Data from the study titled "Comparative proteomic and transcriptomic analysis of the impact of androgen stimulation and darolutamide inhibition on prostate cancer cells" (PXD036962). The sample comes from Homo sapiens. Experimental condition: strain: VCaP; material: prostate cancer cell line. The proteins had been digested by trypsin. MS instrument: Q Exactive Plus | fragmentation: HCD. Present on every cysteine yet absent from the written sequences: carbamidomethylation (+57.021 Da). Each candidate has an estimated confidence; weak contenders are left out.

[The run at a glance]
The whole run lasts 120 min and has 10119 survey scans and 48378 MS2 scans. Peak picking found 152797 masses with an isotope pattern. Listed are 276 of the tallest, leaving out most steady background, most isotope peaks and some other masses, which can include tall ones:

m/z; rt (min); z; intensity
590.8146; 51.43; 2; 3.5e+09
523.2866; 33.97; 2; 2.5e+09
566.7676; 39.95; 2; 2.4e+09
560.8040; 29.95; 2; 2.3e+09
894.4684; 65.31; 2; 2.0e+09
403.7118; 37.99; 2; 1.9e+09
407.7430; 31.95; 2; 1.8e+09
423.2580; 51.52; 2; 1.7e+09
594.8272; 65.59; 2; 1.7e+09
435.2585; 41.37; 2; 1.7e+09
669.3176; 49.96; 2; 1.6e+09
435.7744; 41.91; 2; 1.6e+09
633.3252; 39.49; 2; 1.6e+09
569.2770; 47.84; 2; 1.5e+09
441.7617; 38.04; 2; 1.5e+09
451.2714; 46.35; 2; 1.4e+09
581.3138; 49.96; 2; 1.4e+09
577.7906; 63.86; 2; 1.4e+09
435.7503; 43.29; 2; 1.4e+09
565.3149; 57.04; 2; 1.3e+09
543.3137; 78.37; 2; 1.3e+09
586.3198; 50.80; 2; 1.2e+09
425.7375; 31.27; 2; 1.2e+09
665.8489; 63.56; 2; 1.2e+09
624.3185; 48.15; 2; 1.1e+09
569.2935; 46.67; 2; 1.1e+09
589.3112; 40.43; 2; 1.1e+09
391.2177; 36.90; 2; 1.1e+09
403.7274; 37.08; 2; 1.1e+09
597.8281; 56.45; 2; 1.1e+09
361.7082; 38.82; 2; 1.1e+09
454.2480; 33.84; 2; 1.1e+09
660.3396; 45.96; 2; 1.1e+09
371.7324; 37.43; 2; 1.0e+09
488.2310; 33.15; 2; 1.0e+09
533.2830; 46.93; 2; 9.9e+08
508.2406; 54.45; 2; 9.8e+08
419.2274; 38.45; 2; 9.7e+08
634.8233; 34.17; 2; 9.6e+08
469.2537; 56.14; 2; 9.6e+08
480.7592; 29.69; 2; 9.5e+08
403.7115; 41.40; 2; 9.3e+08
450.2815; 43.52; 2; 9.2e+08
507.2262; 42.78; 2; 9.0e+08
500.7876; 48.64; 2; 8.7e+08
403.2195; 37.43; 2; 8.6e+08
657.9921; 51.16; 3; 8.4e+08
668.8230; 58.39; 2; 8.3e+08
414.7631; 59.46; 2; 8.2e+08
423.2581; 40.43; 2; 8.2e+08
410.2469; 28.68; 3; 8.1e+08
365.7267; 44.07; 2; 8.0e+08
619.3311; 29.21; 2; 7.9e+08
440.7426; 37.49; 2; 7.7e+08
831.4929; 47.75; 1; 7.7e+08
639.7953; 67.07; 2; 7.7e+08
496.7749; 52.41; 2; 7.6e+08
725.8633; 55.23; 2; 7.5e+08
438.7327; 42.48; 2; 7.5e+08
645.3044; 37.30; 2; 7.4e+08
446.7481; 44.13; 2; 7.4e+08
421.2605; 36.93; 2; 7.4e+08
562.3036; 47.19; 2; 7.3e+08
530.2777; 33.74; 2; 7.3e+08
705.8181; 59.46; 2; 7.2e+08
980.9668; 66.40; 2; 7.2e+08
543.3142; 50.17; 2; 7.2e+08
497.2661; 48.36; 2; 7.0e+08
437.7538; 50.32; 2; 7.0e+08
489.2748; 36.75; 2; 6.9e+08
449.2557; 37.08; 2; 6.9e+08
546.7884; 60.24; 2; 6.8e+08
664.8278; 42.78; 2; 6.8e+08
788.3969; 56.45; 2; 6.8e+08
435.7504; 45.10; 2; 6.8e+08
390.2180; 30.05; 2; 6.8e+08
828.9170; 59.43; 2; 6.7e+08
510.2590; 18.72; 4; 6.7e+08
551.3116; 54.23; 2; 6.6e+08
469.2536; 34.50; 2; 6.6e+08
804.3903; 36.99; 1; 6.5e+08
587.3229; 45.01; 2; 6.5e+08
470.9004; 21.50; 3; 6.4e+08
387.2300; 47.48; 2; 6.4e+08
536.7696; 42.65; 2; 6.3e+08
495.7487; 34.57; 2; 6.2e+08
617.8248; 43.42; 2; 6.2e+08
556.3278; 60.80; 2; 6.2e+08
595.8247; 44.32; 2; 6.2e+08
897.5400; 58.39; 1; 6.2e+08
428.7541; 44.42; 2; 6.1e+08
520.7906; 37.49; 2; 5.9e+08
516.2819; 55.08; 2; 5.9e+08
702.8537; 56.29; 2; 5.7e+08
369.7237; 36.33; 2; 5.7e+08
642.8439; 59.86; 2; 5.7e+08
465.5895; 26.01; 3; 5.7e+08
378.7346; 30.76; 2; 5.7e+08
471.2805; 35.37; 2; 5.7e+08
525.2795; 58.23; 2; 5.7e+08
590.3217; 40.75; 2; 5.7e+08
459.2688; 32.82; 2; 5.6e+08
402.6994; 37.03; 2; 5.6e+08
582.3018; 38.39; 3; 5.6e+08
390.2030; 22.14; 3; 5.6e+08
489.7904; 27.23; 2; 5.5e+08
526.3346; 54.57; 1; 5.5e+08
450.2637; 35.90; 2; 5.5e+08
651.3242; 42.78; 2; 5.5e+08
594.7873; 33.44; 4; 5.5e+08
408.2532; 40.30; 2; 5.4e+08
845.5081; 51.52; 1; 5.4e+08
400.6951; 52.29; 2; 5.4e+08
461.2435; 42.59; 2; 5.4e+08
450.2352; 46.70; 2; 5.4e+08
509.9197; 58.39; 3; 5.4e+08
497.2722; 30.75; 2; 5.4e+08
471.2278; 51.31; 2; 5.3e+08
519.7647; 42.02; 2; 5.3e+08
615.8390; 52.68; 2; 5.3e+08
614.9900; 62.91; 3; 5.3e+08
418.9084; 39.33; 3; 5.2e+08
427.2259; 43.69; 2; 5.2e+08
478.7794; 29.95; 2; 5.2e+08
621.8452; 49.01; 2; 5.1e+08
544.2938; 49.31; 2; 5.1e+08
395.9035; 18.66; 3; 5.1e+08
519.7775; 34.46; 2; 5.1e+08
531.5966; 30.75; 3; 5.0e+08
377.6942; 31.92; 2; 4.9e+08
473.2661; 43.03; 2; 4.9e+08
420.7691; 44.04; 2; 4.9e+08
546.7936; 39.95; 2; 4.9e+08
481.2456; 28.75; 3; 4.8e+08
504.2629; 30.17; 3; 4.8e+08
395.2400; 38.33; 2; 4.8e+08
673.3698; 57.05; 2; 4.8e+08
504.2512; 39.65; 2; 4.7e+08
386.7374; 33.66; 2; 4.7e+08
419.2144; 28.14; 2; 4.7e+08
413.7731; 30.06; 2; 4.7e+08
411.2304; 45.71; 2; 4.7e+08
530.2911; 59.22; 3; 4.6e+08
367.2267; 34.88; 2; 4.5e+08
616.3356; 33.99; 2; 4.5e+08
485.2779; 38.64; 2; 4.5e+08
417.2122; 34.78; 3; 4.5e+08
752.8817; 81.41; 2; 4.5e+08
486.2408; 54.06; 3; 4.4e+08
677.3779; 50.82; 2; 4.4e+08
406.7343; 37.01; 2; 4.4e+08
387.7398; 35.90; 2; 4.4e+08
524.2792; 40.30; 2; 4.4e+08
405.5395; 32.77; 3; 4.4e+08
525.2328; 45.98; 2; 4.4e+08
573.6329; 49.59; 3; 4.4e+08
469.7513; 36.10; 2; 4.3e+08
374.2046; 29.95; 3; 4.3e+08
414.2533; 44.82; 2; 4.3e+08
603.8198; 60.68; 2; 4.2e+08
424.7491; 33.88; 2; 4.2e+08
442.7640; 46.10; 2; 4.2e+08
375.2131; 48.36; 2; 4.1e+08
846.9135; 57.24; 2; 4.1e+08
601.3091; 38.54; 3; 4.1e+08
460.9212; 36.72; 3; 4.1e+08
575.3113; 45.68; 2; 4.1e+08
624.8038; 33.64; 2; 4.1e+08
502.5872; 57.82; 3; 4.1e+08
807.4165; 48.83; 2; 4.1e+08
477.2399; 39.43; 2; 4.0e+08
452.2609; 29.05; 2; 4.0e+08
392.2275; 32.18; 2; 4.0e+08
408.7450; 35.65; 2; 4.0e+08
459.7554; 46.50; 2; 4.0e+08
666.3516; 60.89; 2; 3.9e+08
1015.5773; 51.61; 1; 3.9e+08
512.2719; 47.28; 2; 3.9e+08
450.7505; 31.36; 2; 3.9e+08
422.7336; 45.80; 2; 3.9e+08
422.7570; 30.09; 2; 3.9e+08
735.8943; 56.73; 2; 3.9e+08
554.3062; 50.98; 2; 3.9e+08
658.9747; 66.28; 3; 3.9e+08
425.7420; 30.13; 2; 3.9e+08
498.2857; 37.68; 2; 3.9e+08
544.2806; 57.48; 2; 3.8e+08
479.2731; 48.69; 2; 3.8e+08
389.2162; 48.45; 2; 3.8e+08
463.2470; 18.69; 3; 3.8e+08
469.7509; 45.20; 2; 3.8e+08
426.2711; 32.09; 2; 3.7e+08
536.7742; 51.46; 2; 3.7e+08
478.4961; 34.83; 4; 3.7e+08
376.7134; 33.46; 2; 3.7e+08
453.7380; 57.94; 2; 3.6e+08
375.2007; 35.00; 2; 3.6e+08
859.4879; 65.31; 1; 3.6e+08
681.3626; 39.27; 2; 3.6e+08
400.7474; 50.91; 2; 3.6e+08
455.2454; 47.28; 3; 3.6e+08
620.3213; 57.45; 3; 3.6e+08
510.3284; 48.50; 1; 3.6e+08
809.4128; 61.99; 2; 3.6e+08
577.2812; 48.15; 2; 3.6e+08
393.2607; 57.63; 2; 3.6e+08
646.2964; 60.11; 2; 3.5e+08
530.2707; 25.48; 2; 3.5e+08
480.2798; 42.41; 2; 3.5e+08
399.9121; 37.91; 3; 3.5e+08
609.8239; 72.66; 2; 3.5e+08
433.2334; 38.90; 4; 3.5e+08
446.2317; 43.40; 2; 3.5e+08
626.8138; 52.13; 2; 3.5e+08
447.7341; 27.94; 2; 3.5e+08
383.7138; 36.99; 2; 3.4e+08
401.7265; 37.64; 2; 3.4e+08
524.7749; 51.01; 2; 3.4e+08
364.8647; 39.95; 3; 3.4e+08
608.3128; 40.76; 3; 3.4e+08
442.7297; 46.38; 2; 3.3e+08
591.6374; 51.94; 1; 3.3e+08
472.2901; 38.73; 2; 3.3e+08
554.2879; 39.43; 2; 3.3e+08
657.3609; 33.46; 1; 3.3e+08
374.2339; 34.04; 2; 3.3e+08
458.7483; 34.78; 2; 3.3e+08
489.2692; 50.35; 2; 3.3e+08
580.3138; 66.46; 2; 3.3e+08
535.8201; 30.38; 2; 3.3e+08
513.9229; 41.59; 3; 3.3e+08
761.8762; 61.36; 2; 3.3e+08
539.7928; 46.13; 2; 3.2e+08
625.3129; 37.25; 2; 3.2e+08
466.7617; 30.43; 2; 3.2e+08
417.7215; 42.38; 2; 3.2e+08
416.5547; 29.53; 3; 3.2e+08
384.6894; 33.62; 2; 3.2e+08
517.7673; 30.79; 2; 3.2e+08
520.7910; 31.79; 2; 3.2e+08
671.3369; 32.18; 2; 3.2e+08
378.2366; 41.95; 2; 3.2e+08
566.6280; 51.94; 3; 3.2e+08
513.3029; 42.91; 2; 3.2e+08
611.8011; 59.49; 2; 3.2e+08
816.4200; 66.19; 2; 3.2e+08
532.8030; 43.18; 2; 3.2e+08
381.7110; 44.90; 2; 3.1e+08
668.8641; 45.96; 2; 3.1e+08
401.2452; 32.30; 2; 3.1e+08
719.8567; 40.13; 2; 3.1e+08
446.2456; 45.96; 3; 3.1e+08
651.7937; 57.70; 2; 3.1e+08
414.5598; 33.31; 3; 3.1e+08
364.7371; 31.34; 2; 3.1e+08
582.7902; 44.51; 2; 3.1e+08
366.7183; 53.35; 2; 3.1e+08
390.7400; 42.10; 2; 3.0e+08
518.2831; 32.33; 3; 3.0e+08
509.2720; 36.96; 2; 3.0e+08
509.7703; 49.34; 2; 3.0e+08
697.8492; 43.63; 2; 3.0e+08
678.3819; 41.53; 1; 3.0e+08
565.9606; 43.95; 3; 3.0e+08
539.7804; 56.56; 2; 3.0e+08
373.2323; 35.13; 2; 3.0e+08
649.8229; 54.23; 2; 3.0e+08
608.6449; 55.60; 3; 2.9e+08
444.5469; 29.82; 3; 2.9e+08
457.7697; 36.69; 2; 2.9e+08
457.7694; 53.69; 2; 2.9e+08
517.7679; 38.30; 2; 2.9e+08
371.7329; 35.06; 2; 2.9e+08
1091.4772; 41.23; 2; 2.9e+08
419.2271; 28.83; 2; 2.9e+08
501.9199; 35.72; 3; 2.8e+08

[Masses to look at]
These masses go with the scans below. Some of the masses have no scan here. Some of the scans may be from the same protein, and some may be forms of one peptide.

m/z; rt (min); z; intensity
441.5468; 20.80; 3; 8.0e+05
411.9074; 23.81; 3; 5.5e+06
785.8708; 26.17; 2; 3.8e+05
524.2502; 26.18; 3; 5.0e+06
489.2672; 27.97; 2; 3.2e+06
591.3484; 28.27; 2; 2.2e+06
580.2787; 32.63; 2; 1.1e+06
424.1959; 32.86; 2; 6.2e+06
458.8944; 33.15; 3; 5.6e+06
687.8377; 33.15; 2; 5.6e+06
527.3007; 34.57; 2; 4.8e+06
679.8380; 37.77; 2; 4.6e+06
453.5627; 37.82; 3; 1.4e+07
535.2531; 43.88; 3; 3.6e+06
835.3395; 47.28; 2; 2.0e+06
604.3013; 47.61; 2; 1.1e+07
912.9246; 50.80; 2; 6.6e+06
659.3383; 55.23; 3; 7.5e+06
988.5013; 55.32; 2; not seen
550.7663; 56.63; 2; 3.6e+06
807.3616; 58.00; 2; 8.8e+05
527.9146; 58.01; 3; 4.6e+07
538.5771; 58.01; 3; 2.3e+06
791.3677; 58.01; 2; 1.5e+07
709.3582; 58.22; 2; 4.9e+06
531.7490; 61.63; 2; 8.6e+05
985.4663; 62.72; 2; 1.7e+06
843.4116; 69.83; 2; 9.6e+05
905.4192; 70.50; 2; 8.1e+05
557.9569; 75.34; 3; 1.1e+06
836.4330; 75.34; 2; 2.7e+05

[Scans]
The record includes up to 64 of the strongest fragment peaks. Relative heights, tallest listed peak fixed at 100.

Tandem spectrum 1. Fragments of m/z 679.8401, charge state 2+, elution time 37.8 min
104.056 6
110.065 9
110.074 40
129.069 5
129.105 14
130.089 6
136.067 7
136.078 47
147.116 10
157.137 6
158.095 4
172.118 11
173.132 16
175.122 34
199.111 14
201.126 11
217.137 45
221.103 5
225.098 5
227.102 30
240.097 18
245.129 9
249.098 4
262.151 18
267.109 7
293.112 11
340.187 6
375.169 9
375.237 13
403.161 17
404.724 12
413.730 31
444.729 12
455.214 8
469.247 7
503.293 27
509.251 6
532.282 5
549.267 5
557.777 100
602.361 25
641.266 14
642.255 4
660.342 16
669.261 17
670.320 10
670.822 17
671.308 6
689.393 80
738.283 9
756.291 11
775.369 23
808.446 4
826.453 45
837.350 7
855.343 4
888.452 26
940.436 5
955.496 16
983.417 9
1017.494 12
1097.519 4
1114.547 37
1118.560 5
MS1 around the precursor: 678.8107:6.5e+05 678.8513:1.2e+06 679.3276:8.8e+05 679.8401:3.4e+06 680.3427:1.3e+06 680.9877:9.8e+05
Peptide: MLPEIDQNKDR - 99%
Explained peaks: 217.137 a2+ | 245.129 b2+ | 340.187 internal LPE | 444.729 y7++ | 455.214 internal PEID | 509.251 y8++ | 532.282 y4+ | 549.267 y9-NH3++ | 557.777 y9++ | 660.342 y5+ | 775.369 y6+ | 888.452 y7+ | 1017.494 y8+ | 1097.519 y9-NH3+ | 1114.547 y9+

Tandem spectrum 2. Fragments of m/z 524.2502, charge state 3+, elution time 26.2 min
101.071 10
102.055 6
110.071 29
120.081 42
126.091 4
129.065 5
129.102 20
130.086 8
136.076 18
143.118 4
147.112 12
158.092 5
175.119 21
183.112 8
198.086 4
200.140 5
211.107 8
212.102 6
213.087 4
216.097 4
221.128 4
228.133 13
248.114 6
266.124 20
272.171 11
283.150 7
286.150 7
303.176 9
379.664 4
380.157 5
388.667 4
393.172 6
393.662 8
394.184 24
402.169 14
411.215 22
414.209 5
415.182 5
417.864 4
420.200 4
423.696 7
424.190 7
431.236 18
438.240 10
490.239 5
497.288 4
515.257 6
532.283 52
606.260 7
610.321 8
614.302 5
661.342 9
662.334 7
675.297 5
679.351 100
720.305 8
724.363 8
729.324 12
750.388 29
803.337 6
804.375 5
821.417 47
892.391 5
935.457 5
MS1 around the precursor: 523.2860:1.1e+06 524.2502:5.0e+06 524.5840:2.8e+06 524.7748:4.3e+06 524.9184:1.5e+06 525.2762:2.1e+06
Peptide: GAHQPDNTAFTQQR - 99%
Explained peaks: 101.071 a2+ | 110.071 imm H | 120.081 imm F | 129.065 b2+ | 158.092 y1-NH3+ | 175.119 y1+ | 198.086 internal NT-H2O | 213.087 internal PD | 216.097 internal NT | 248.114 b3-H2O+ | 266.124 b3+ | 286.150 y2-NH3+ | 303.176 y2+ | 394.184 b4+ | 414.209 y3-NH3+ | 431.236 y3+ | 515.257 y4-NH3+ | 532.283 y4+ | 606.260 b6+ | 661.342 y5-H2O+ | 679.351 y5+ | 720.305 b7+ | 750.388 y6+ | 803.337 b8-H2O+ | 892.391 b9+
Probable second peptide in the scan: INPNTAYQK, 2+, precursor 524.77. Ions: 147.112 y1+ | 228.133 b2+ | 610.321 y5+ | 724.363 y6+ | 821.417 y7+ | 935.457 y8+

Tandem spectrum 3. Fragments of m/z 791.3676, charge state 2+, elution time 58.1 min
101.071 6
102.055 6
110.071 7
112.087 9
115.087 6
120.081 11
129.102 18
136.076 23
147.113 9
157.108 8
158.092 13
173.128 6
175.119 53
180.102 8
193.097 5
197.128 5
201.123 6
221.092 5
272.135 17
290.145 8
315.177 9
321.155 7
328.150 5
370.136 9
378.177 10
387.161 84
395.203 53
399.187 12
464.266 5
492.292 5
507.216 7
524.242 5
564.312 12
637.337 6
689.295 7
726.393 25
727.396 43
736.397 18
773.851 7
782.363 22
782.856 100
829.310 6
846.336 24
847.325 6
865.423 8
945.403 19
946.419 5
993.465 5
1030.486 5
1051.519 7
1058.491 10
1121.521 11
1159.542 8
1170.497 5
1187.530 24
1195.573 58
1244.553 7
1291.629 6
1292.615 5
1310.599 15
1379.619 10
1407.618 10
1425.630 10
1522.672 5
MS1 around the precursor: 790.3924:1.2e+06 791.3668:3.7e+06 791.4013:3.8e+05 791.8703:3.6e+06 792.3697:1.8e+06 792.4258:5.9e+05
Peptide: RDDGSWEVIEGYR - 99%
Explained peaks: 102.055 imm E | 112.087 imm R-NH3 | 136.076 imm Y | 157.108 y1-H2O+ | 158.092 y1-NH3+ | 175.119 y1+ | 193.097 internal GY-CO | 221.092 internal GY | 272.135 b2+ | 321.155 y2-NH3+ | 370.136 b3-NH3+ | 378.177 y3-NH3+ | 387.161 b3+ | 395.203 y3+ | 507.216 y4-NH3+ | 524.242 y4+ | 736.397 y6+ | 782.363 prec-H2O++ | 782.856 prec-NH3++ | 829.310 b7-NH3+ | 846.336 b7+ | 945.403 b8+ | 1051.519 y8+ | 1058.491 b9+ | 1121.521 y9-NH3+ | 1159.542 a10+ | 1170.497 b10-NH3+ | 1187.530 b10+ | 1195.573 y10+ | 1244.553 b11+ | 1310.599 y11+ | 1379.619 a12+ | 1407.618 b12+ | 1425.630 y12+

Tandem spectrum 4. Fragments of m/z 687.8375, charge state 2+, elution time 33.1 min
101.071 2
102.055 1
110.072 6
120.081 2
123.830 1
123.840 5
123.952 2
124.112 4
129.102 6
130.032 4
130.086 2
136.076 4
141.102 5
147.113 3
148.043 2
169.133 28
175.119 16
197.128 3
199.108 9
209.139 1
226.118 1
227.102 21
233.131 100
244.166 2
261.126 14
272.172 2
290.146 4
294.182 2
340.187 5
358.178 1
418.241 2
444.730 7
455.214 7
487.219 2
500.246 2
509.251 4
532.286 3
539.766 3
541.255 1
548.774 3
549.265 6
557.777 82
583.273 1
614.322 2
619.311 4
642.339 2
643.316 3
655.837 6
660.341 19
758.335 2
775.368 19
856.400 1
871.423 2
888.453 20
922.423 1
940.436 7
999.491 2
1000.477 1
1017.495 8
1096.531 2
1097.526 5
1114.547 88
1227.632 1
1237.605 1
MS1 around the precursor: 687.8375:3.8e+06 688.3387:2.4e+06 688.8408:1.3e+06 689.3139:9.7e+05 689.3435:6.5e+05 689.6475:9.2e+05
Relative to scan 1, the neutral mass is about 15.99 Da heavier. Shared peaks include scan 1's y5+, y6+, y7+, y7++, y8+, y8++, y9+ and y9++. Shifted by that mass: scan 1's b2+ to 261.126.
Peptide: M[+15.9949]LPEIDQNKDR - 99%
Explained peaks: 101.071 imm Q | 102.055 imm E | 175.119 y1+ | 197.128 b2-CH4SO+ | 199.108 internal PE-CO | 227.102 internal PE | 233.131 a2+ | 261.126 b2+ | 290.146 y2+ | 294.182 b3-CH4SO+ | 340.187 internal LPE | 358.178 b3+ | 418.241 y3+ | 444.730 y7++ | 455.214 internal PEID | 487.219 b4+ | 500.246 y8-H2O++ | 509.251 y8++ | 532.286 y4+ | 548.774 y9-H2O++ | 549.265 y9-NH3++ | 557.777 y9++ | 583.273 internal PEIDQ | 614.322 y10++ | 643.316 y5-NH3+ | 655.837 prec-CH4SO++ | 660.341 y5+ | 758.335 y6-NH3+ | 775.368 y6+ | 871.423 y7-NH3+ | 888.453 y7+ | 999.491 y8-H2O+ | 1000.477 y8-NH3+ | 1017.495 y8+ | 1096.531 y9-H2O+ | 1097.526 y9-NH3+ | 1114.547 y9+ | 1227.632 y10+

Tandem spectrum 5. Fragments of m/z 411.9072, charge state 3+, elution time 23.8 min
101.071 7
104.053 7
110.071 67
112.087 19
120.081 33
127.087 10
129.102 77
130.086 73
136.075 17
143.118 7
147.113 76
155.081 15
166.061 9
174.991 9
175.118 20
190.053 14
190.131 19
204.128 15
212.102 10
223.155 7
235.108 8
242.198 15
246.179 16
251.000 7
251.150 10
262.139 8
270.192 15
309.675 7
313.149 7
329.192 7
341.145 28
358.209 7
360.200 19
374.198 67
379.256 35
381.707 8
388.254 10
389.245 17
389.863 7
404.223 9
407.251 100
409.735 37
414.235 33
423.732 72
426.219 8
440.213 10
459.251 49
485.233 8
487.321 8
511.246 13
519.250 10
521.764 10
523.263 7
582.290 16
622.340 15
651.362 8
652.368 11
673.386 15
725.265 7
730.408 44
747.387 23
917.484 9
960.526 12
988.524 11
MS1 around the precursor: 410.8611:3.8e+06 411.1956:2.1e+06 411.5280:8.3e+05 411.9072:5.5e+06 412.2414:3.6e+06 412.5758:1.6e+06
Peptide: RIHPGGEVAAVK - 99%
Explained peaks: 110.071 imm H | 112.087 imm R-NH3 | 127.087 b2-NH3++ | 129.102 y1-H2O+ | 130.086 y1-NH3+ | 147.113 y1+ | 155.081 internal PG | 204.128 b3++ | 212.102 internal PGG | 223.155 internal IH-CO | 242.198 a2+ | 246.179 y2+ | 251.150 internal IH | 270.192 b2+ | 309.675 b6++ | 341.145 internal PGGE | 374.198 b7++ | 379.256 a3+ | 388.254 y4+ | 389.245 b3-H2O+ | 407.251 b3+ | 414.235 y9++ | 423.732 b8++ | 440.213 internal PGGEV | 459.251 b9++ | 487.321 y5+ | 511.246 internal PGGEVA | 673.386 y7+ | 730.408 y8+ | 747.387 b7+ | 917.484 b9+ | 988.524 b10+

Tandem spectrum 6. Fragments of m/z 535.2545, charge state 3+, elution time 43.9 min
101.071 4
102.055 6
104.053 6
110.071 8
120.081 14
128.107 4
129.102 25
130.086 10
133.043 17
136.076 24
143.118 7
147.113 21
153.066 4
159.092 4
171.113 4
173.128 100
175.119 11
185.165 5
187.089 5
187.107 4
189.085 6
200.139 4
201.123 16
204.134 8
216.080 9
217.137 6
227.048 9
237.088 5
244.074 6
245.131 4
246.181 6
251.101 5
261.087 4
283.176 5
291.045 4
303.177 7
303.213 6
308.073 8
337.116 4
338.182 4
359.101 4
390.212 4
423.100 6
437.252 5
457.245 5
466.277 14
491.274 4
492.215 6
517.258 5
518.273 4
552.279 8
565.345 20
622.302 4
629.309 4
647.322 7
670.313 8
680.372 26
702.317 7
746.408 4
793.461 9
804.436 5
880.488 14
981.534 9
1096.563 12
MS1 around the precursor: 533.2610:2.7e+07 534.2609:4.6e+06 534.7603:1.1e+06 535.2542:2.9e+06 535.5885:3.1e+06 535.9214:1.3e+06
Peptide: SLCM[+15.9949]DTSLDVYRK - 99%
Explained peaks: 104.053 imm M | 129.102 y1-H2O+ | 130.086 y1-NH3+ | 133.043 imm C(cam) | 136.076 imm Y | 147.113 y1+ | 173.128 a2+ | 189.085 internal TS | 201.123 b2+ | 283.176 y4++ | 303.213 y2+ | 308.073 internal CM[+15.9949] | 423.100 internal CM[+15.9949]D | 466.277 y3+ | 491.274 y8++ | 565.345 y4+ | 622.302 y10++ | 680.372 y5+ | 702.317 y11++ | 793.461 y6+ | 880.488 y7+ | 981.534 y8+ | 1096.563 y9+

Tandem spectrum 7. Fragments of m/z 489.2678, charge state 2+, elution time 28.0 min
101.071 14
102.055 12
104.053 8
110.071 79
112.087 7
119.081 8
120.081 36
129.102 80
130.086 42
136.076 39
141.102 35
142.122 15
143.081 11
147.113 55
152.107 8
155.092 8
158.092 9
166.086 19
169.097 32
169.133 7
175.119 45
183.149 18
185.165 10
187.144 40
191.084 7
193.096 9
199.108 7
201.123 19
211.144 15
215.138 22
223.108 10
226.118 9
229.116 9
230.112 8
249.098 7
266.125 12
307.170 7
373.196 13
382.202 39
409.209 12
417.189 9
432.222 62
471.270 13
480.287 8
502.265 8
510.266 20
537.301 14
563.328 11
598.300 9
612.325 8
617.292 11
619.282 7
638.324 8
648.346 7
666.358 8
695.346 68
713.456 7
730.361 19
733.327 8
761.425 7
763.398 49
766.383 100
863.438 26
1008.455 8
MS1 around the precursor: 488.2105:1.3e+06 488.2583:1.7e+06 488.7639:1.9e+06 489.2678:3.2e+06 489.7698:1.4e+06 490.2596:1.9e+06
Peptide: LTPEKFDK - 95%
Explained peaks: 102.055 imm E | 120.081 imm F | 129.102 y1-H2O+ | 130.086 y1-NH3+ | 147.113 y1+ | 187.144 a2+ | 215.138 b2+ | 373.196 y6-H2O++ | 382.202 y6++ | 409.209 y3+ | 502.265 internal PEKF | 537.301 y4+ | 617.292 internal PEKFD | 763.398 y6+

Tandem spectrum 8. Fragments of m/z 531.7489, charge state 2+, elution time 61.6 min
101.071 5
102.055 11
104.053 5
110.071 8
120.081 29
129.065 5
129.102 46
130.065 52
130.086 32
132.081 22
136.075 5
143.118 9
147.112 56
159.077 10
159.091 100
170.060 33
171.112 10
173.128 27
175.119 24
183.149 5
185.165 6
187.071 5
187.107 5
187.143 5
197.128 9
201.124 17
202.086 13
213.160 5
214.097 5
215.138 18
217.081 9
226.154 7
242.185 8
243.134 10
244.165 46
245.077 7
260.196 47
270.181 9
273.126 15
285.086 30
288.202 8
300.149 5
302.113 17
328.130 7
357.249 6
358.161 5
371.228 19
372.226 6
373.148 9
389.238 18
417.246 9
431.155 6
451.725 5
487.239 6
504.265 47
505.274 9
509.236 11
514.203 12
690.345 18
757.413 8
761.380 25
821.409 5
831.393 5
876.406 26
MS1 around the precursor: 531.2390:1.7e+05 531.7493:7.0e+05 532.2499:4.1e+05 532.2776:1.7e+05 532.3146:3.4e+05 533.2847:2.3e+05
Peptide: WDAWN[+0.9840]ELK - 99%
Explained peaks: 102.055 imm E | 129.102 y1-H2O+ | 130.086 y1-NH3+ | 147.112 y1+ | 159.091 imm W | 242.185 y2-H2O+ | 260.196 y2+ | 302.113 b2+ | 358.161 internal N[+0.9840]EL | 371.228 y3-H2O+ | 373.148 b3+ | 389.238 y3+ | 431.155 internal WN[+0.9840]E | 487.239 y4-NH3+ | 504.265 y4+ | 690.345 y5+ | 761.380 y6+ | 876.406 y7+

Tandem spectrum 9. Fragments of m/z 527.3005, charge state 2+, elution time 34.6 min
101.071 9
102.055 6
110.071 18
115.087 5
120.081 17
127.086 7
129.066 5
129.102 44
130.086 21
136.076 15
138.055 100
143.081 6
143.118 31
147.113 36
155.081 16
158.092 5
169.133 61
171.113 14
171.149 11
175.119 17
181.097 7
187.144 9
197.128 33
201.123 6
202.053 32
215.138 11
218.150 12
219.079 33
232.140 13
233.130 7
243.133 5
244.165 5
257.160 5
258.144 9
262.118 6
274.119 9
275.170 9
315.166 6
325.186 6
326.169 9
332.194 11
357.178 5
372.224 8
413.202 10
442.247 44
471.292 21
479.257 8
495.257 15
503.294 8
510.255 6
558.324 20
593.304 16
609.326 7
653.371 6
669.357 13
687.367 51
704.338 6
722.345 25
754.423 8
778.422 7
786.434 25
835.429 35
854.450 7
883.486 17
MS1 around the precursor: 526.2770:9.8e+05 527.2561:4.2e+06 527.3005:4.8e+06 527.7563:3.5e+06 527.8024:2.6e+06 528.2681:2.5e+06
Peptide: AVPVESPVQK - 99%
Explained peaks: 101.071 imm Q | 102.055 imm E | 129.102 y1-H2O+ | 130.086 y1-NH3+ | 143.118 a2+ | 147.113 y1+ | 171.113 b2+ | 257.160 y2-H2O+ | 258.144 y2-NH3+ | 275.170 y2+ | 325.186 internal PVQ | 326.169 internal PVE | 413.202 internal PVES | 442.247 y8++ | 471.292 y4+ | 510.255 internal PVESP | 558.324 y5+ | 609.326 internal PVESPV | 669.357 y6-H2O+ | 687.367 y6+ | 786.434 y7+ | 883.486 y8+

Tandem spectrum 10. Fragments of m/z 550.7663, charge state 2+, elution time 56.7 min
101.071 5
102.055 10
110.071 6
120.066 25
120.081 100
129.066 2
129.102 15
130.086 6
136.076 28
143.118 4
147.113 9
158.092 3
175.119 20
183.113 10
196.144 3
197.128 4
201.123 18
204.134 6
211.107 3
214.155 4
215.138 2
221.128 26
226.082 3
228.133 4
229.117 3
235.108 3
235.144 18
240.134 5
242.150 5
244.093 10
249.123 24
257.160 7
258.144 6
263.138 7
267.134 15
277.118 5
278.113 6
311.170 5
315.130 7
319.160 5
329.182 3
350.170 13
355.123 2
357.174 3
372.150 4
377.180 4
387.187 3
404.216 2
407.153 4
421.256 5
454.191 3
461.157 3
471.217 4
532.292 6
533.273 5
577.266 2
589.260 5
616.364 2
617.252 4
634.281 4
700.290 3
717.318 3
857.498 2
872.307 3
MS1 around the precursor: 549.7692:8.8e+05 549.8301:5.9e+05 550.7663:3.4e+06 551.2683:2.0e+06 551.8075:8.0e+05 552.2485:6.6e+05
Peptide: VYNEAGVTFT - 80%
Explained peaks: 101.071 internal AG-CO | 102.055 y1-H2O+ | 120.066 y1+ | 120.081 imm F | 129.066 internal AG | 136.076 imm Y | 183.113 internal VT-H2O | 201.123 internal VT | 226.082 internal NE-H2O | 228.133 internal AGV | 235.144 a2+ | 240.134 internal GVT-H2O | 244.093 internal NE | 249.123 y2-H2O+ | 258.144 internal GVT | 263.138 b2+ | 267.134 y2+ | 278.113 internal YN | 315.130 internal NEA | 329.182 internal AGVT | 350.170 y3-H2O+ | 357.174 internal EAGV | 372.150 internal NEAG | 377.180 b3+ | 407.153 internal YNE | 577.266 b5+ | 617.252 b6-NH3+ | 634.281 b6+

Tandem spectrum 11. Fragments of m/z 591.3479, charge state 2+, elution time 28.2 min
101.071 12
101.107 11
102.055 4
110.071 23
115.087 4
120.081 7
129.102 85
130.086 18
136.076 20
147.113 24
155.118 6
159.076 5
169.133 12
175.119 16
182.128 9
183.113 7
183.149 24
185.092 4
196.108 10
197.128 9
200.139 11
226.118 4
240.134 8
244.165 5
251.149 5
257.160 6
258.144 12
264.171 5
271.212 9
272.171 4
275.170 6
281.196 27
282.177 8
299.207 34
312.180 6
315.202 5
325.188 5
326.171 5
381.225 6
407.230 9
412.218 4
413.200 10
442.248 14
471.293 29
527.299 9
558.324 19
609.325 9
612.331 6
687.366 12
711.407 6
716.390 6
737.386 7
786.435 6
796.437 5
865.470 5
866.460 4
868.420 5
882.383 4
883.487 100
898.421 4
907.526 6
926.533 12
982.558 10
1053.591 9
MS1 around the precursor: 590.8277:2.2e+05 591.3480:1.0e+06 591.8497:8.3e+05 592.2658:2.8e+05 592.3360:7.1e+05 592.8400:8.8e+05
Compared with scan 9, the neutral mass is about 128.09 Da heavier. Shared peaks include that scan's y1+, y2+, y4+, y5+, y6+, y7+, y8+ and y8++. Moved by the same mass: that scan's b2+ to 299.207 (b3+ here).
Peptide: KAVPVESPVQK - 99%
Explained peaks: 101.071 imm Q | 101.107 a1+ | 102.055 imm E | 129.102 y1-H2O+ | 130.086 y1-NH3+ | 147.113 y1+ | 169.133 internal VP-CO | 182.128 b2-H2O+ | 183.113 b2-NH3+ | 185.092 internal SP | 197.128 internal VP | 200.139 b2+ | 257.160 y2-H2O+ | 258.144 y2-NH3+ | 271.212 a3+ | 275.170 y2+ | 281.196 b3-H2O+ | 299.207 b3+ | 325.188 internal PVQ | 326.171 internal PVE | 412.218 internal SPVQ | 413.200 internal PVES | 442.248 y8++ | 471.293 y4+ | 527.299 y10++ | 558.324 y5+ | 609.325 internal PVESPV | 687.366 y6+ | 711.407 b7+ | 786.435 y7+ | 865.470 y8-H2O+ | 866.460 y8-NH3+ | 883.487 y8+ | 907.526 b9+ | 982.558 y9+ | 1053.591 y10+

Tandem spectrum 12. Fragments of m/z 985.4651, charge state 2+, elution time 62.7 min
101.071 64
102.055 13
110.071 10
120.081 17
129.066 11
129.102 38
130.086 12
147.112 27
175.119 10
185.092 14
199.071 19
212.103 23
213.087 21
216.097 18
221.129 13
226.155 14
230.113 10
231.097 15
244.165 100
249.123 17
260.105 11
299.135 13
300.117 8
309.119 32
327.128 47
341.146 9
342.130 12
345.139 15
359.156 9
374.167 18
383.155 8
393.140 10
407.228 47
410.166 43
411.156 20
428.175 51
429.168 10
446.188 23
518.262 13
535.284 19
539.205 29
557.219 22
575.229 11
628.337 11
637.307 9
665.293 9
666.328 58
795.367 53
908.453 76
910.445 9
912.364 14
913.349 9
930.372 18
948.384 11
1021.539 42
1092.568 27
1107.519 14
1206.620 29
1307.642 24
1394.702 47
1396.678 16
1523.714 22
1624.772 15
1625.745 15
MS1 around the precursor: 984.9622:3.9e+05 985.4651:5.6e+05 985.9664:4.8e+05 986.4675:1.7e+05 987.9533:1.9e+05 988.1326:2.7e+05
Peptide: ESQTESTNAILEMQYPK with an M+1 precursor - 99%
Explained peaks: 101.071 imm Q | 102.055 a1+ | 129.102 y1-H2O+ | 130.086 y1-NH3+ | 147.112 y1+ | 199.071 b2-H2O+ | 212.103 internal QT-H2O | 213.087 internal TE-H2O | 216.097 internal SQ | 226.155 y2-H2O+ | 230.113 internal QT | 231.097 internal TE | 244.165 y2+ | 260.105 internal MQ | 327.128 b3-H2O+ | 341.146 internal QTE-H2O | 345.139 b3+ | 359.156 internal QTE | 374.167 internal STNA | 407.228 y3+ | 428.175 b4-H2O+ | 429.168 b4-NH3+ | 446.188 b4+ | 518.262 y4-NH3+ | 535.284 y4+ | 557.219 b5-H2O+ | 575.229 b5+ | 666.328 y5+ | 795.367 y6+ | 908.453 y7+ | 930.372 b9-H2O+ | 948.384 b9+ | 1021.539 y8+ | 1092.568 y9+ | 1206.620 y10+ | 1307.642 y11+ | 1394.702 y12+ | 1523.714 y13+ | 1624.772 y14+

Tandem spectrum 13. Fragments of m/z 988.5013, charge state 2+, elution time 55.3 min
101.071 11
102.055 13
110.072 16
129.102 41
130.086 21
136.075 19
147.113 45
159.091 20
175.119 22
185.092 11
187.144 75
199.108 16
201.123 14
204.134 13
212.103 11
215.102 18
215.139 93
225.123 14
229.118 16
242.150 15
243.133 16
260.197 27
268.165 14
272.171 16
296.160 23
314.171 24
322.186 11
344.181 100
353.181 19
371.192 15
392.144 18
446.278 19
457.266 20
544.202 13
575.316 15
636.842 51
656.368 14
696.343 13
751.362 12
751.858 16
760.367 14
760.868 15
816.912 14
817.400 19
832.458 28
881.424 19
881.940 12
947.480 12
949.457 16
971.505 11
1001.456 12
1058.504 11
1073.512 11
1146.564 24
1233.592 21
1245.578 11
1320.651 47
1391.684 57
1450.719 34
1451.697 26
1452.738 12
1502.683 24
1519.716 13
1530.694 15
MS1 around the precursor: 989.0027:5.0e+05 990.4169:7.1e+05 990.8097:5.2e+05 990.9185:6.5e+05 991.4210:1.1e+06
Peptide: TLELQASSAQDKEEWIK - 99%
Explained peaks: 101.071 imm Q | 102.055 imm E | 129.102 y1-H2O+ | 130.086 y1-NH3+ | 147.113 y1+ | 159.091 imm W | 187.144 a2+ | 215.139 b2+ | 225.123 internal LE-H2O | 242.150 internal LQ | 243.133 internal LE | 260.197 y2+ | 344.181 b3+ | 353.181 internal ELQ-H2O | 371.192 internal ELQ | 446.278 y3+ | 457.266 b4+ | 575.316 y4+ | 656.368 b6+ | 696.343 y12++ | 751.362 y13-H2O++ | 751.858 y13-NH3++ | 760.367 y13++ | 760.868 y13++ isotope | 816.912 y14++ | 832.458 y6+ | 881.424 y15++ | 947.480 y7+ | 1058.504 y8-NH3+ | 1146.564 y9+ | 1233.592 y10+ | 1320.651 y11+ | 1391.684 y12+ | 1502.683 y13-NH3+ | 1519.716 y13+

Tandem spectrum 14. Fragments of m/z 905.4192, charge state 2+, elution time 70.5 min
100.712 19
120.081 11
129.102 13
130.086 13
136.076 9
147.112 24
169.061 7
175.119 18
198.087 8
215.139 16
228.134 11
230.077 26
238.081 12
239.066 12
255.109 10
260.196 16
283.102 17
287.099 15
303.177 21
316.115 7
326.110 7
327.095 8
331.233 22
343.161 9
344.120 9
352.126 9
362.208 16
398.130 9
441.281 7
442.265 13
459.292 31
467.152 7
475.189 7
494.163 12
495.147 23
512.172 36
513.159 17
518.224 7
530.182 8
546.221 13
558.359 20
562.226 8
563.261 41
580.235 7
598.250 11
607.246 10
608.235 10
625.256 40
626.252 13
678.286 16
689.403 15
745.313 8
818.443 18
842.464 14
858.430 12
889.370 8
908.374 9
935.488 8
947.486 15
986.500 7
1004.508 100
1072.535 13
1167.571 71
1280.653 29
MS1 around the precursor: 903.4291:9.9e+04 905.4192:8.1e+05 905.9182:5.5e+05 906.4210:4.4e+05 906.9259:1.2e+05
Peptide: EGGGN[+0.9840]NLYGEEMVQALK - 80%; EGGGNN[+0.9840]LYGEEMVQALK - 20%
Explained peaks (top candidate): 129.102 y1-H2O+ | 130.086 y1-NH3+ | 136.076 imm Y | 147.112 y1+ | 169.061 b2-H2O+ | 228.134 internal NL | 230.077 internal N[+0.9840]N | 260.196 y2+ | 283.102 b4-H2O+ | 287.099 internal GN[+0.9840]N | 316.115 internal GEE | 331.233 y3+ | 343.161 internal N[+0.9840]NL | 344.120 internal GGN[+0.9840]N | 398.130 b5-H2O+ | 441.281 y4-H2O+ | 442.265 y4-NH3+ | 459.292 y4+ | 512.172 b6-H2O+ | 513.159 b6-NH3+ | 530.182 b6+ | 558.359 y5+ | 625.256 b7-H2O+ | 689.403 y6+ | 818.443 y7+ | 947.486 y8+ | 986.500 y9-H2O+ | 1004.508 y9+ | 1167.571 y10+ | 1280.653 y11+

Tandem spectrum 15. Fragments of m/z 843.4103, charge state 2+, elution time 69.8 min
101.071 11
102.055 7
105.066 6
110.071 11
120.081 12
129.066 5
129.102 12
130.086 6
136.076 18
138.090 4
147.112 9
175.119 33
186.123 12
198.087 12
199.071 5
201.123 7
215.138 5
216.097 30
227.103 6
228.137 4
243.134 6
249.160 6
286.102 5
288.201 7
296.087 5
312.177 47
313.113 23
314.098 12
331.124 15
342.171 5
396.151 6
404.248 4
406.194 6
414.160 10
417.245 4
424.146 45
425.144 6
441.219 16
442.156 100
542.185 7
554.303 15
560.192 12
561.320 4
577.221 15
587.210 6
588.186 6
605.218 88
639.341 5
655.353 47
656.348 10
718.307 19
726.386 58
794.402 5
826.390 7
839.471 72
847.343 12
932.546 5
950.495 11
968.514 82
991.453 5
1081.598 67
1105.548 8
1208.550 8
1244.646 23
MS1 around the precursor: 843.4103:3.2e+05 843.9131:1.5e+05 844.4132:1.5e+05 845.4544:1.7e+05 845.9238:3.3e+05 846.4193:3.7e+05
Peptide: no confident match

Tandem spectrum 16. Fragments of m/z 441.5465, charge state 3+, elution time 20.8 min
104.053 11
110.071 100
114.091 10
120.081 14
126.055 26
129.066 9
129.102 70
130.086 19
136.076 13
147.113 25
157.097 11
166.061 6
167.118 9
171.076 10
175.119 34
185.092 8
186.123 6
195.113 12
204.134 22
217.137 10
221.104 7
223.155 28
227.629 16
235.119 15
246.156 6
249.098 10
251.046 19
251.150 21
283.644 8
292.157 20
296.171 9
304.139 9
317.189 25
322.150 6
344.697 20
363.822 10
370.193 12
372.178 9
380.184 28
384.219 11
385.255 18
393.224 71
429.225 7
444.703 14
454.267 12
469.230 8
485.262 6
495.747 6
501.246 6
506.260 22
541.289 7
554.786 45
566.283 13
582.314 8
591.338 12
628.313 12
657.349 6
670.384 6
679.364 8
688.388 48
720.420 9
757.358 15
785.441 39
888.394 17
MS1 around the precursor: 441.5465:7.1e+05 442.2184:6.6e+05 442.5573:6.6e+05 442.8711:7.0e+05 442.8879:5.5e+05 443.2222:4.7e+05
Peptide: SPHIMESSHAAR - 99%
Explained peaks: 104.053 imm M | 110.071 imm H | 157.097 a2+ | 175.119 y1+ | 185.092 b2+ | 227.629 y4++ | 246.156 y2+ | 283.644 b5++ | 304.139 b3-H2O+ | 317.189 y3+ | 322.150 b3+ | 380.184 y10+++ | 444.703 y8++ | 501.246 y9++ | 541.289 y5+ | 566.283 b5+ | 628.313 y6+ | 757.358 y7+ | 888.394 y8+

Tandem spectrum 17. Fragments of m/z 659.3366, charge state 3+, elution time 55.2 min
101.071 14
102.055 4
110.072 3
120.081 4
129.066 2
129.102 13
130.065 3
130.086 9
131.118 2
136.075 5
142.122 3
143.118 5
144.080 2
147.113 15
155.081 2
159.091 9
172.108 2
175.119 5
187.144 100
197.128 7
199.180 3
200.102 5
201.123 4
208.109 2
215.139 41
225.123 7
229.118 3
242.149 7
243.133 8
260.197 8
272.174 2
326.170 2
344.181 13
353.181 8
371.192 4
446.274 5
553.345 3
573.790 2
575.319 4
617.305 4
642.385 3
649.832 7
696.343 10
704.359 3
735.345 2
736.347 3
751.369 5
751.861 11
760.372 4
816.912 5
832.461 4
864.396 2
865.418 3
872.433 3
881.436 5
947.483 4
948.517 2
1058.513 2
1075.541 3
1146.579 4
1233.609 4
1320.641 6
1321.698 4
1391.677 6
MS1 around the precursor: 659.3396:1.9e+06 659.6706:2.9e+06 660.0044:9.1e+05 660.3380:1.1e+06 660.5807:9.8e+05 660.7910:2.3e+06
The same neutral mass as scan 13, at another charge and at about the same time. Shared peaks include that scan's y9+, y10+, y11+, y12+, y12++, y13++, y14++ and y15++.
Peptide: TLELQASSAQDKEEWIK - 99%
Explained peaks: 101.071 imm Q | 102.055 imm E | 129.102 y1-H2O+ | 130.086 y1-NH3+ | 147.113 y1+ | 159.091 imm W | 172.108 internal QA-CO | 187.144 a2+ | 197.128 b2-H2O+ | 200.102 internal QA | 215.139 b2+ | 225.123 internal LE-H2O | 242.149 internal LQ | 243.133 internal LE | 260.197 y2+ | 326.170 b3-H2O+ | 344.181 b3+ | 353.181 internal ELQ-H2O | 371.192 internal ELQ | 446.274 y3+ | 573.790 y9++ | 575.319 y4+ | 617.305 y10++ | 696.343 y12++ | 704.359 y5+ | 751.369 y13-H2O++ | 751.861 y13-NH3++ | 760.372 y13++ | 816.912 y14++ | 832.461 y6+ | 872.433 y15-H2O++ | 881.436 y15++ | 947.483 y7+ | 1058.513 y8-NH3+ | 1075.541 y8+ | 1146.579 y9+ | 1233.609 y10+ | 1320.641 y11+ | 1391.677 y12+

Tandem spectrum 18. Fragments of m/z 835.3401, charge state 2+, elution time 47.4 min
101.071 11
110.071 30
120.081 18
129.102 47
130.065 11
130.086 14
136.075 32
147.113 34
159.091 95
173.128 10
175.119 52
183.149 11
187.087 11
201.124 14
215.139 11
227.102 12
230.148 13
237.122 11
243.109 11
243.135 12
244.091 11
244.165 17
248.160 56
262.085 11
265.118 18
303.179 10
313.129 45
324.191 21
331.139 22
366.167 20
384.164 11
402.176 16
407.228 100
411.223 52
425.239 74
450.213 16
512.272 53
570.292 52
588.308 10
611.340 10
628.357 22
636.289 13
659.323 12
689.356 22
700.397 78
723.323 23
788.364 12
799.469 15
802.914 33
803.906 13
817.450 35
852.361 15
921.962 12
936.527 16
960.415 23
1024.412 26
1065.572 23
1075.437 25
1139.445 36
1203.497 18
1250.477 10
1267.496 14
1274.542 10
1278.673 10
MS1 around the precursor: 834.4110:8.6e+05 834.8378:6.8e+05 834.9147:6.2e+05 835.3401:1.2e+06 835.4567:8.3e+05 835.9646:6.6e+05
Peptide: GSWAQDGDESWM[+15.9949]QR with an M+1 precursor - 99%
Explained peaks: 101.071 imm Q | 159.091 imm W | 175.119 y1+ | 303.179 y2+ | 313.129 b3-H2O+ | 331.139 b3+ | 384.164 b4-H2O+ | 402.176 b4+ | 450.213 y3+ | 636.289 y4+ | 659.323 y5-CH4SO+ | 723.323 y5+ | 788.364 y6-CH4SO+ | 852.361 y6+ | 960.415 y8-CH4SO+ | 1024.412 y8+ | 1075.437 y9-CH4SO+ | 1139.445 y9+ | 1203.497 y10-CH4SO+ | 1250.477 y10-NH3+ | 1267.496 y10+ | 1274.542 y11-CH4SO+

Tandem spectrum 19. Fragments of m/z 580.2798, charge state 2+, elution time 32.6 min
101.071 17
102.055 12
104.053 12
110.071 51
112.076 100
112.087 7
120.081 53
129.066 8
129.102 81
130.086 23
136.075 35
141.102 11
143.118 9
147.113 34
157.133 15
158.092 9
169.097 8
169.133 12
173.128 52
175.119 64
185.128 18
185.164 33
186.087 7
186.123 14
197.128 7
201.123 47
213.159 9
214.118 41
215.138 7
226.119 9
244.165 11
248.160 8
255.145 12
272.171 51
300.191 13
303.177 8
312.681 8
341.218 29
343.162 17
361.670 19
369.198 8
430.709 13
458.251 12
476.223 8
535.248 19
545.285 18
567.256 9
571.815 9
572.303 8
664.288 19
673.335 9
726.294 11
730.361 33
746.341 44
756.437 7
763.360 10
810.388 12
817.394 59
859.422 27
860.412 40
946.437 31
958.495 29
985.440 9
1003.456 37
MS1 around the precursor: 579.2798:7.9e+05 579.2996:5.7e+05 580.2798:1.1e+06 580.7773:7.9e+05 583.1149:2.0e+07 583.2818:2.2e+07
Peptide: [+27.9949]-KGESGQSWPR - 70%; K[+27.9949]GESGQSWPR - 20%
Explained peaks (top candidate): 101.071 imm Q | 102.055 imm E | 112.087 imm R-NH3 | 129.102 a1+ | 158.092 y1-NH3+ | 175.119 y1+ | 186.123 a2+ | 214.118 b2+ | 255.145 y2-NH3+ | 272.171 y2+ | 343.162 b3+ | 458.251 y3+ | 545.285 y4+ | 673.335 y5+ | 730.361 y6+ | 817.394 y7+ | 946.437 y8+ | 985.440 b9+ | 1003.456 y9+

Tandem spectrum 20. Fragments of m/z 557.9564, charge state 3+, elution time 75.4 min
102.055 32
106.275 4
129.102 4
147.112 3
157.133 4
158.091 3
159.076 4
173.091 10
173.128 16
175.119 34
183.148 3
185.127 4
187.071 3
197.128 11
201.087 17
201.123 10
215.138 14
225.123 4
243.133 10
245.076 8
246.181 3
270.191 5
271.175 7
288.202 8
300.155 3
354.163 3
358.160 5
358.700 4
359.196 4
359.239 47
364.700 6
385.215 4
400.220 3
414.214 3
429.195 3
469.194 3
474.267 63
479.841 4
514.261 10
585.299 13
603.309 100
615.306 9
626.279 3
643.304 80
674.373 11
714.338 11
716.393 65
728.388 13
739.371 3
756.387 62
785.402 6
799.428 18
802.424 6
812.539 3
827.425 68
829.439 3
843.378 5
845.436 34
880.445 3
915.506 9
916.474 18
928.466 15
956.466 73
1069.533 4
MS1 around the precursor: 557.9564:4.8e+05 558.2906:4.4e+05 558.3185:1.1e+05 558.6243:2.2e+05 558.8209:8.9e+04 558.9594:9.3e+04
Peptide: LRDEELAELEDALR - 99%
Explained peaks: 102.055 imm E | 157.133 internal LA-CO | 158.091 y1-NH3+ | 159.076 internal DA-CO | 173.091 internal AE-CO | 175.119 y1+ | 185.127 internal LA | 187.071 internal DA | 201.087 internal AE | 215.138 internal EL-CO | 225.123 internal EL-H2O | 243.133 internal EL | 245.076 internal DE | 270.191 b2+ | 271.175 y2-NH3+ | 288.202 y2+ | 300.155 internal DAL | 358.160 internal LED | 358.700 y6++ | 359.239 y3+ | 385.215 b3+ | 414.214 b7++ | 429.195 internal LEDA | 474.267 y4+ | 514.261 b4+ | 585.299 y5-H2O+ | 603.309 y5+ | 615.306 a5+ | 626.279 b5-NH3+ | 643.304 b5+ | 716.393 y6+ | 728.388 a6+ | 756.387 b6+ | 799.428 a7+ | 827.425 b7+ | 845.436 y7+ | 916.474 y8+ | 928.466 a8+ | 956.466 b8+

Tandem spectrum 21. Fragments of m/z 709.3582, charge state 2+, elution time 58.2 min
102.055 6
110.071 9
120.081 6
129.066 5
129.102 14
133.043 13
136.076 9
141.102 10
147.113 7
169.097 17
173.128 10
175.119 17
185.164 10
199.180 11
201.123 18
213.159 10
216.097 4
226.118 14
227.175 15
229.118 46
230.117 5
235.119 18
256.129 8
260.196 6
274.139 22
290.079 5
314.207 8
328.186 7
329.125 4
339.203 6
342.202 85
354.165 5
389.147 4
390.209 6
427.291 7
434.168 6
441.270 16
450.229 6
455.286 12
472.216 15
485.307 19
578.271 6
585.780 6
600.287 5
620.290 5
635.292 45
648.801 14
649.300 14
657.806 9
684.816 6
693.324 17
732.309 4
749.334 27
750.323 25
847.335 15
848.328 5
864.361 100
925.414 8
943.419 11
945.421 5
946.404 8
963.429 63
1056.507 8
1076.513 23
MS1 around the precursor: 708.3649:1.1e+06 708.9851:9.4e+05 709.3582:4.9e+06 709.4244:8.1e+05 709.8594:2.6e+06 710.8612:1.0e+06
Peptide: IDILVNN[+0.9840]GGMSQR - 80%; IDILVN[+0.9840]NGGMSQR - 20%
Explained peaks (top candidate): 175.119 y1+ | 185.164 internal LV-CO | 199.180 internal IL-CO | 201.123 a2+ | 213.159 internal LV | 216.097 internal SQ | 227.175 internal IL | 229.118 b2+ | 314.207 a3+ | 342.202 b3+ | 390.209 y3+ | 427.291 a4+ | 441.270 internal DILV | 455.286 b4+ | 578.271 y5+ | 635.292 y6+ | 732.309 y7-H2O+ | 750.323 y7+ | 847.335 y8-NH3+ | 864.361 y8+ | 945.421 y9-H2O+ | 946.404 y9-NH3+ | 963.429 y9+ | 1076.513 y10+

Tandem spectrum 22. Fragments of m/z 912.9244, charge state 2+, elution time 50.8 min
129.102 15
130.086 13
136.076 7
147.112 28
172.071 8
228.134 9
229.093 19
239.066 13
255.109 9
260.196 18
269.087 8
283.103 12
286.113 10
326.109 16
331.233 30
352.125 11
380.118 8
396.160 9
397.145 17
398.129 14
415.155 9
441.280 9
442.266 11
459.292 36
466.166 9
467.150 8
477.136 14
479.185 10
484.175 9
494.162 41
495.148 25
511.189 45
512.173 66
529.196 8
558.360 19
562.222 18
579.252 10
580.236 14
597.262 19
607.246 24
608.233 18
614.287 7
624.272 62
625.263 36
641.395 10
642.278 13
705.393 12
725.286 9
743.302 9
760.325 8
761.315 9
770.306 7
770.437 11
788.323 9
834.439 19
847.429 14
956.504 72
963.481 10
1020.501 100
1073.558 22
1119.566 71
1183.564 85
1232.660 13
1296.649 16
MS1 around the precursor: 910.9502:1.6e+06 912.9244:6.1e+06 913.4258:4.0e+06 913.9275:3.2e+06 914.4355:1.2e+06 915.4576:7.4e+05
Peptide: EGGGNNLYGEEM[+15.9949]VQALK - 99%
Explained peaks: 129.102 y1-H2O+ | 130.086 y1-NH3+ | 136.076 imm Y | 147.112 y1+ | 172.071 internal GN | 228.134 internal NL | 229.093 internal NN | 260.196 y2+ | 283.103 b4-H2O+ | 286.113 internal GNN | 331.233 y3+ | 397.145 b5-H2O+ | 398.129 b5-NH3+ | 415.155 b5+ | 441.280 y4-H2O+ | 442.266 y4-NH3+ | 459.292 y4+ | 511.189 b6-H2O+ | 512.173 b6-NH3+ | 529.196 b6+ | 558.360 y5+ | 614.287 a7+ | 624.272 b7-H2O+ | 625.263 b7-NH3+ | 641.395 y6-CH4SO+ | 642.278 b7+ | 705.393 y6+ | 770.437 y7-CH4SO+ | 788.323 b8-NH3+ | 834.439 y7+ | 956.504 y9-CH4SO+ | 963.481 y8+ | 1020.501 y9+ | 1119.566 y10-CH4SO+ | 1183.564 y10+ | 1296.649 y11+

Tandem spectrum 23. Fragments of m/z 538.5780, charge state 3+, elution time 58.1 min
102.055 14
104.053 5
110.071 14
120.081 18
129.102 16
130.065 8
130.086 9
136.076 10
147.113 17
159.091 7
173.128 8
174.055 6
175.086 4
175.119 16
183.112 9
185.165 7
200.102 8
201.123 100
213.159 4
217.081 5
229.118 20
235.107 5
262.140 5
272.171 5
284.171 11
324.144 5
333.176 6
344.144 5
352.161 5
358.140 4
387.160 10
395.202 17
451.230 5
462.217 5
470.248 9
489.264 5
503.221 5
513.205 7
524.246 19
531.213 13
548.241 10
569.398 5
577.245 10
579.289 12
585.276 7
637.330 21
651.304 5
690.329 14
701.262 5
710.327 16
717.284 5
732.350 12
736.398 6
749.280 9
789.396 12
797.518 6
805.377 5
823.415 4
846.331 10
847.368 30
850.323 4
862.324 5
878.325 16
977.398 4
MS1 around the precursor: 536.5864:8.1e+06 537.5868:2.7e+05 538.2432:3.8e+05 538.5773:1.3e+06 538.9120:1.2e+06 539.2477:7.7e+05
Compared with scan 3, the neutral mass is about 31.99 Da heavier. Shared peaks include scan 3's b3+, y1+, y3+, y4+ and y6+. Moved by the same mass: that scan's b7+ to 878.325, b8+ to 977.398.
Peptide: RDDGSW[+31.9898]EVIEGYR - 90%
Explained peaks: 102.055 imm E | 136.076 imm Y | 159.091 imm W | 175.119 y1+ | 387.160 b3+ | 395.202 y3+ | 503.221 a5+ | 513.205 b5-H2O+ | 524.246 y4+ | 531.213 b5+ | 637.330 y5+ | 736.398 y6+ | 749.280 b6+ | 878.325 b7+ | 977.398 b8+

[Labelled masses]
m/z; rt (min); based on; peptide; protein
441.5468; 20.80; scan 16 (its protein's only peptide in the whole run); SPHIMESSHAAR; SERAC1 (rests on one peptide)
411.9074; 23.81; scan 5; RIHPGGEVAAVK; MFSD10
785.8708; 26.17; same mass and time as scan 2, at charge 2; GAHQPDNTAFTQQR; TMEM30B
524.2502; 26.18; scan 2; GAHQPDNTAFTQQR; TMEM30B
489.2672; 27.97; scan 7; LTPEKFDK; EIF4G2
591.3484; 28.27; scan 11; KAVPVESPVQK; SLC35B2
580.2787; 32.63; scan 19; [+27.9949]-KGESGQSWPR (site uncertain); PTGES3
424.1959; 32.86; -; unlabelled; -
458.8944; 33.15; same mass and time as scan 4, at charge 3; M[+15.9949]LPEIDQNKDR; EIF4G2
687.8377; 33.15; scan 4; M[+15.9949]LPEIDQNKDR; EIF4G2
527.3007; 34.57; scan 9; AVPVESPVQK; SLC35B2
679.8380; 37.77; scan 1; MLPEIDQNKDR; EIF4G2
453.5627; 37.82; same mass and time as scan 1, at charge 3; MLPEIDQNKDR; EIF4G2
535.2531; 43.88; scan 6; SLCM[+15.9949]DTSLDVYRK; DHRS7
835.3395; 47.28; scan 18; GSWAQDGDESWM[+15.9949]QR with an M+1 precursor; KDM2A
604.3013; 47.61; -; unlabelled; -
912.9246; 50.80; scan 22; EGGGNNLYGEEM[+15.9949]VQALK; GSS
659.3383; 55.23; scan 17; TLELQASSAQDKEEWIK; FGD4
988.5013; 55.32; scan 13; TLELQASSAQDKEEWIK; FGD4
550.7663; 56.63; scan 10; VYNEAGVTFT (uncertain); GLUD1, if the peptide is right
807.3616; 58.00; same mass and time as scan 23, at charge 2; RDDGSW[+31.9898]EVIEGYR; GLUD1 (or a close relative)
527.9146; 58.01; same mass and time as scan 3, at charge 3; RDDGSWEVIEGYR; GLUD1 (or a close relative)
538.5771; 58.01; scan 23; RDDGSW[+31.9898]EVIEGYR; GLUD1 (or a close relative)
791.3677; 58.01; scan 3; RDDGSWEVIEGYR; GLUD1 (or a close relative)
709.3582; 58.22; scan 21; IDILVNN[+0.9840]GGMSQR (site uncertain); DHRS7
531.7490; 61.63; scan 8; WDAWN[+0.9840]ELK; DBI
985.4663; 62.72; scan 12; ESQTESTNAILEMQYPK with an M+1 precursor; KDM2A
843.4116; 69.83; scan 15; unlabelled; -
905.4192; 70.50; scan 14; EGGGN[+0.9840]NLYGEEMVQALK (site uncertain); GSS
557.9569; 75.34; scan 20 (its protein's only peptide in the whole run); LRDEELAELEDALR; TRADD (rests on one peptide)
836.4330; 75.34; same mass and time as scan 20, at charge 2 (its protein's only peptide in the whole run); LRDEELAELEDALR; TRADD (rests on one peptide)

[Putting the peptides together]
- Scans 1, 4 and 7: 2 peptides of Eukaryotic translation initiation factor 4 gamma 2 (EIF4G2, P78344). These scans cover residues 88-95 and 704-714 of its 907 residues.
- Scans 6 and 21: 2 peptides of Dehydrogenase/reductase SDR family member 7 (DHRS7, Q9Y394). These scans cover residues 132-157 of its 339 residues.
- Scans 9 and 11: 2 peptides of Adenosine 3'-phospho 5'-phosphosulfate transporter 1 (SLC35B2, Q8TB61). These scans cover residues 421-431 of its 432 residues.
- Scans 12 and 18: 2 peptides of Lysine-specific demethylase 2A (KDM2A, Q9Y2K7). These scans cover residues 179-195 and 882-895 of its 1162 residues.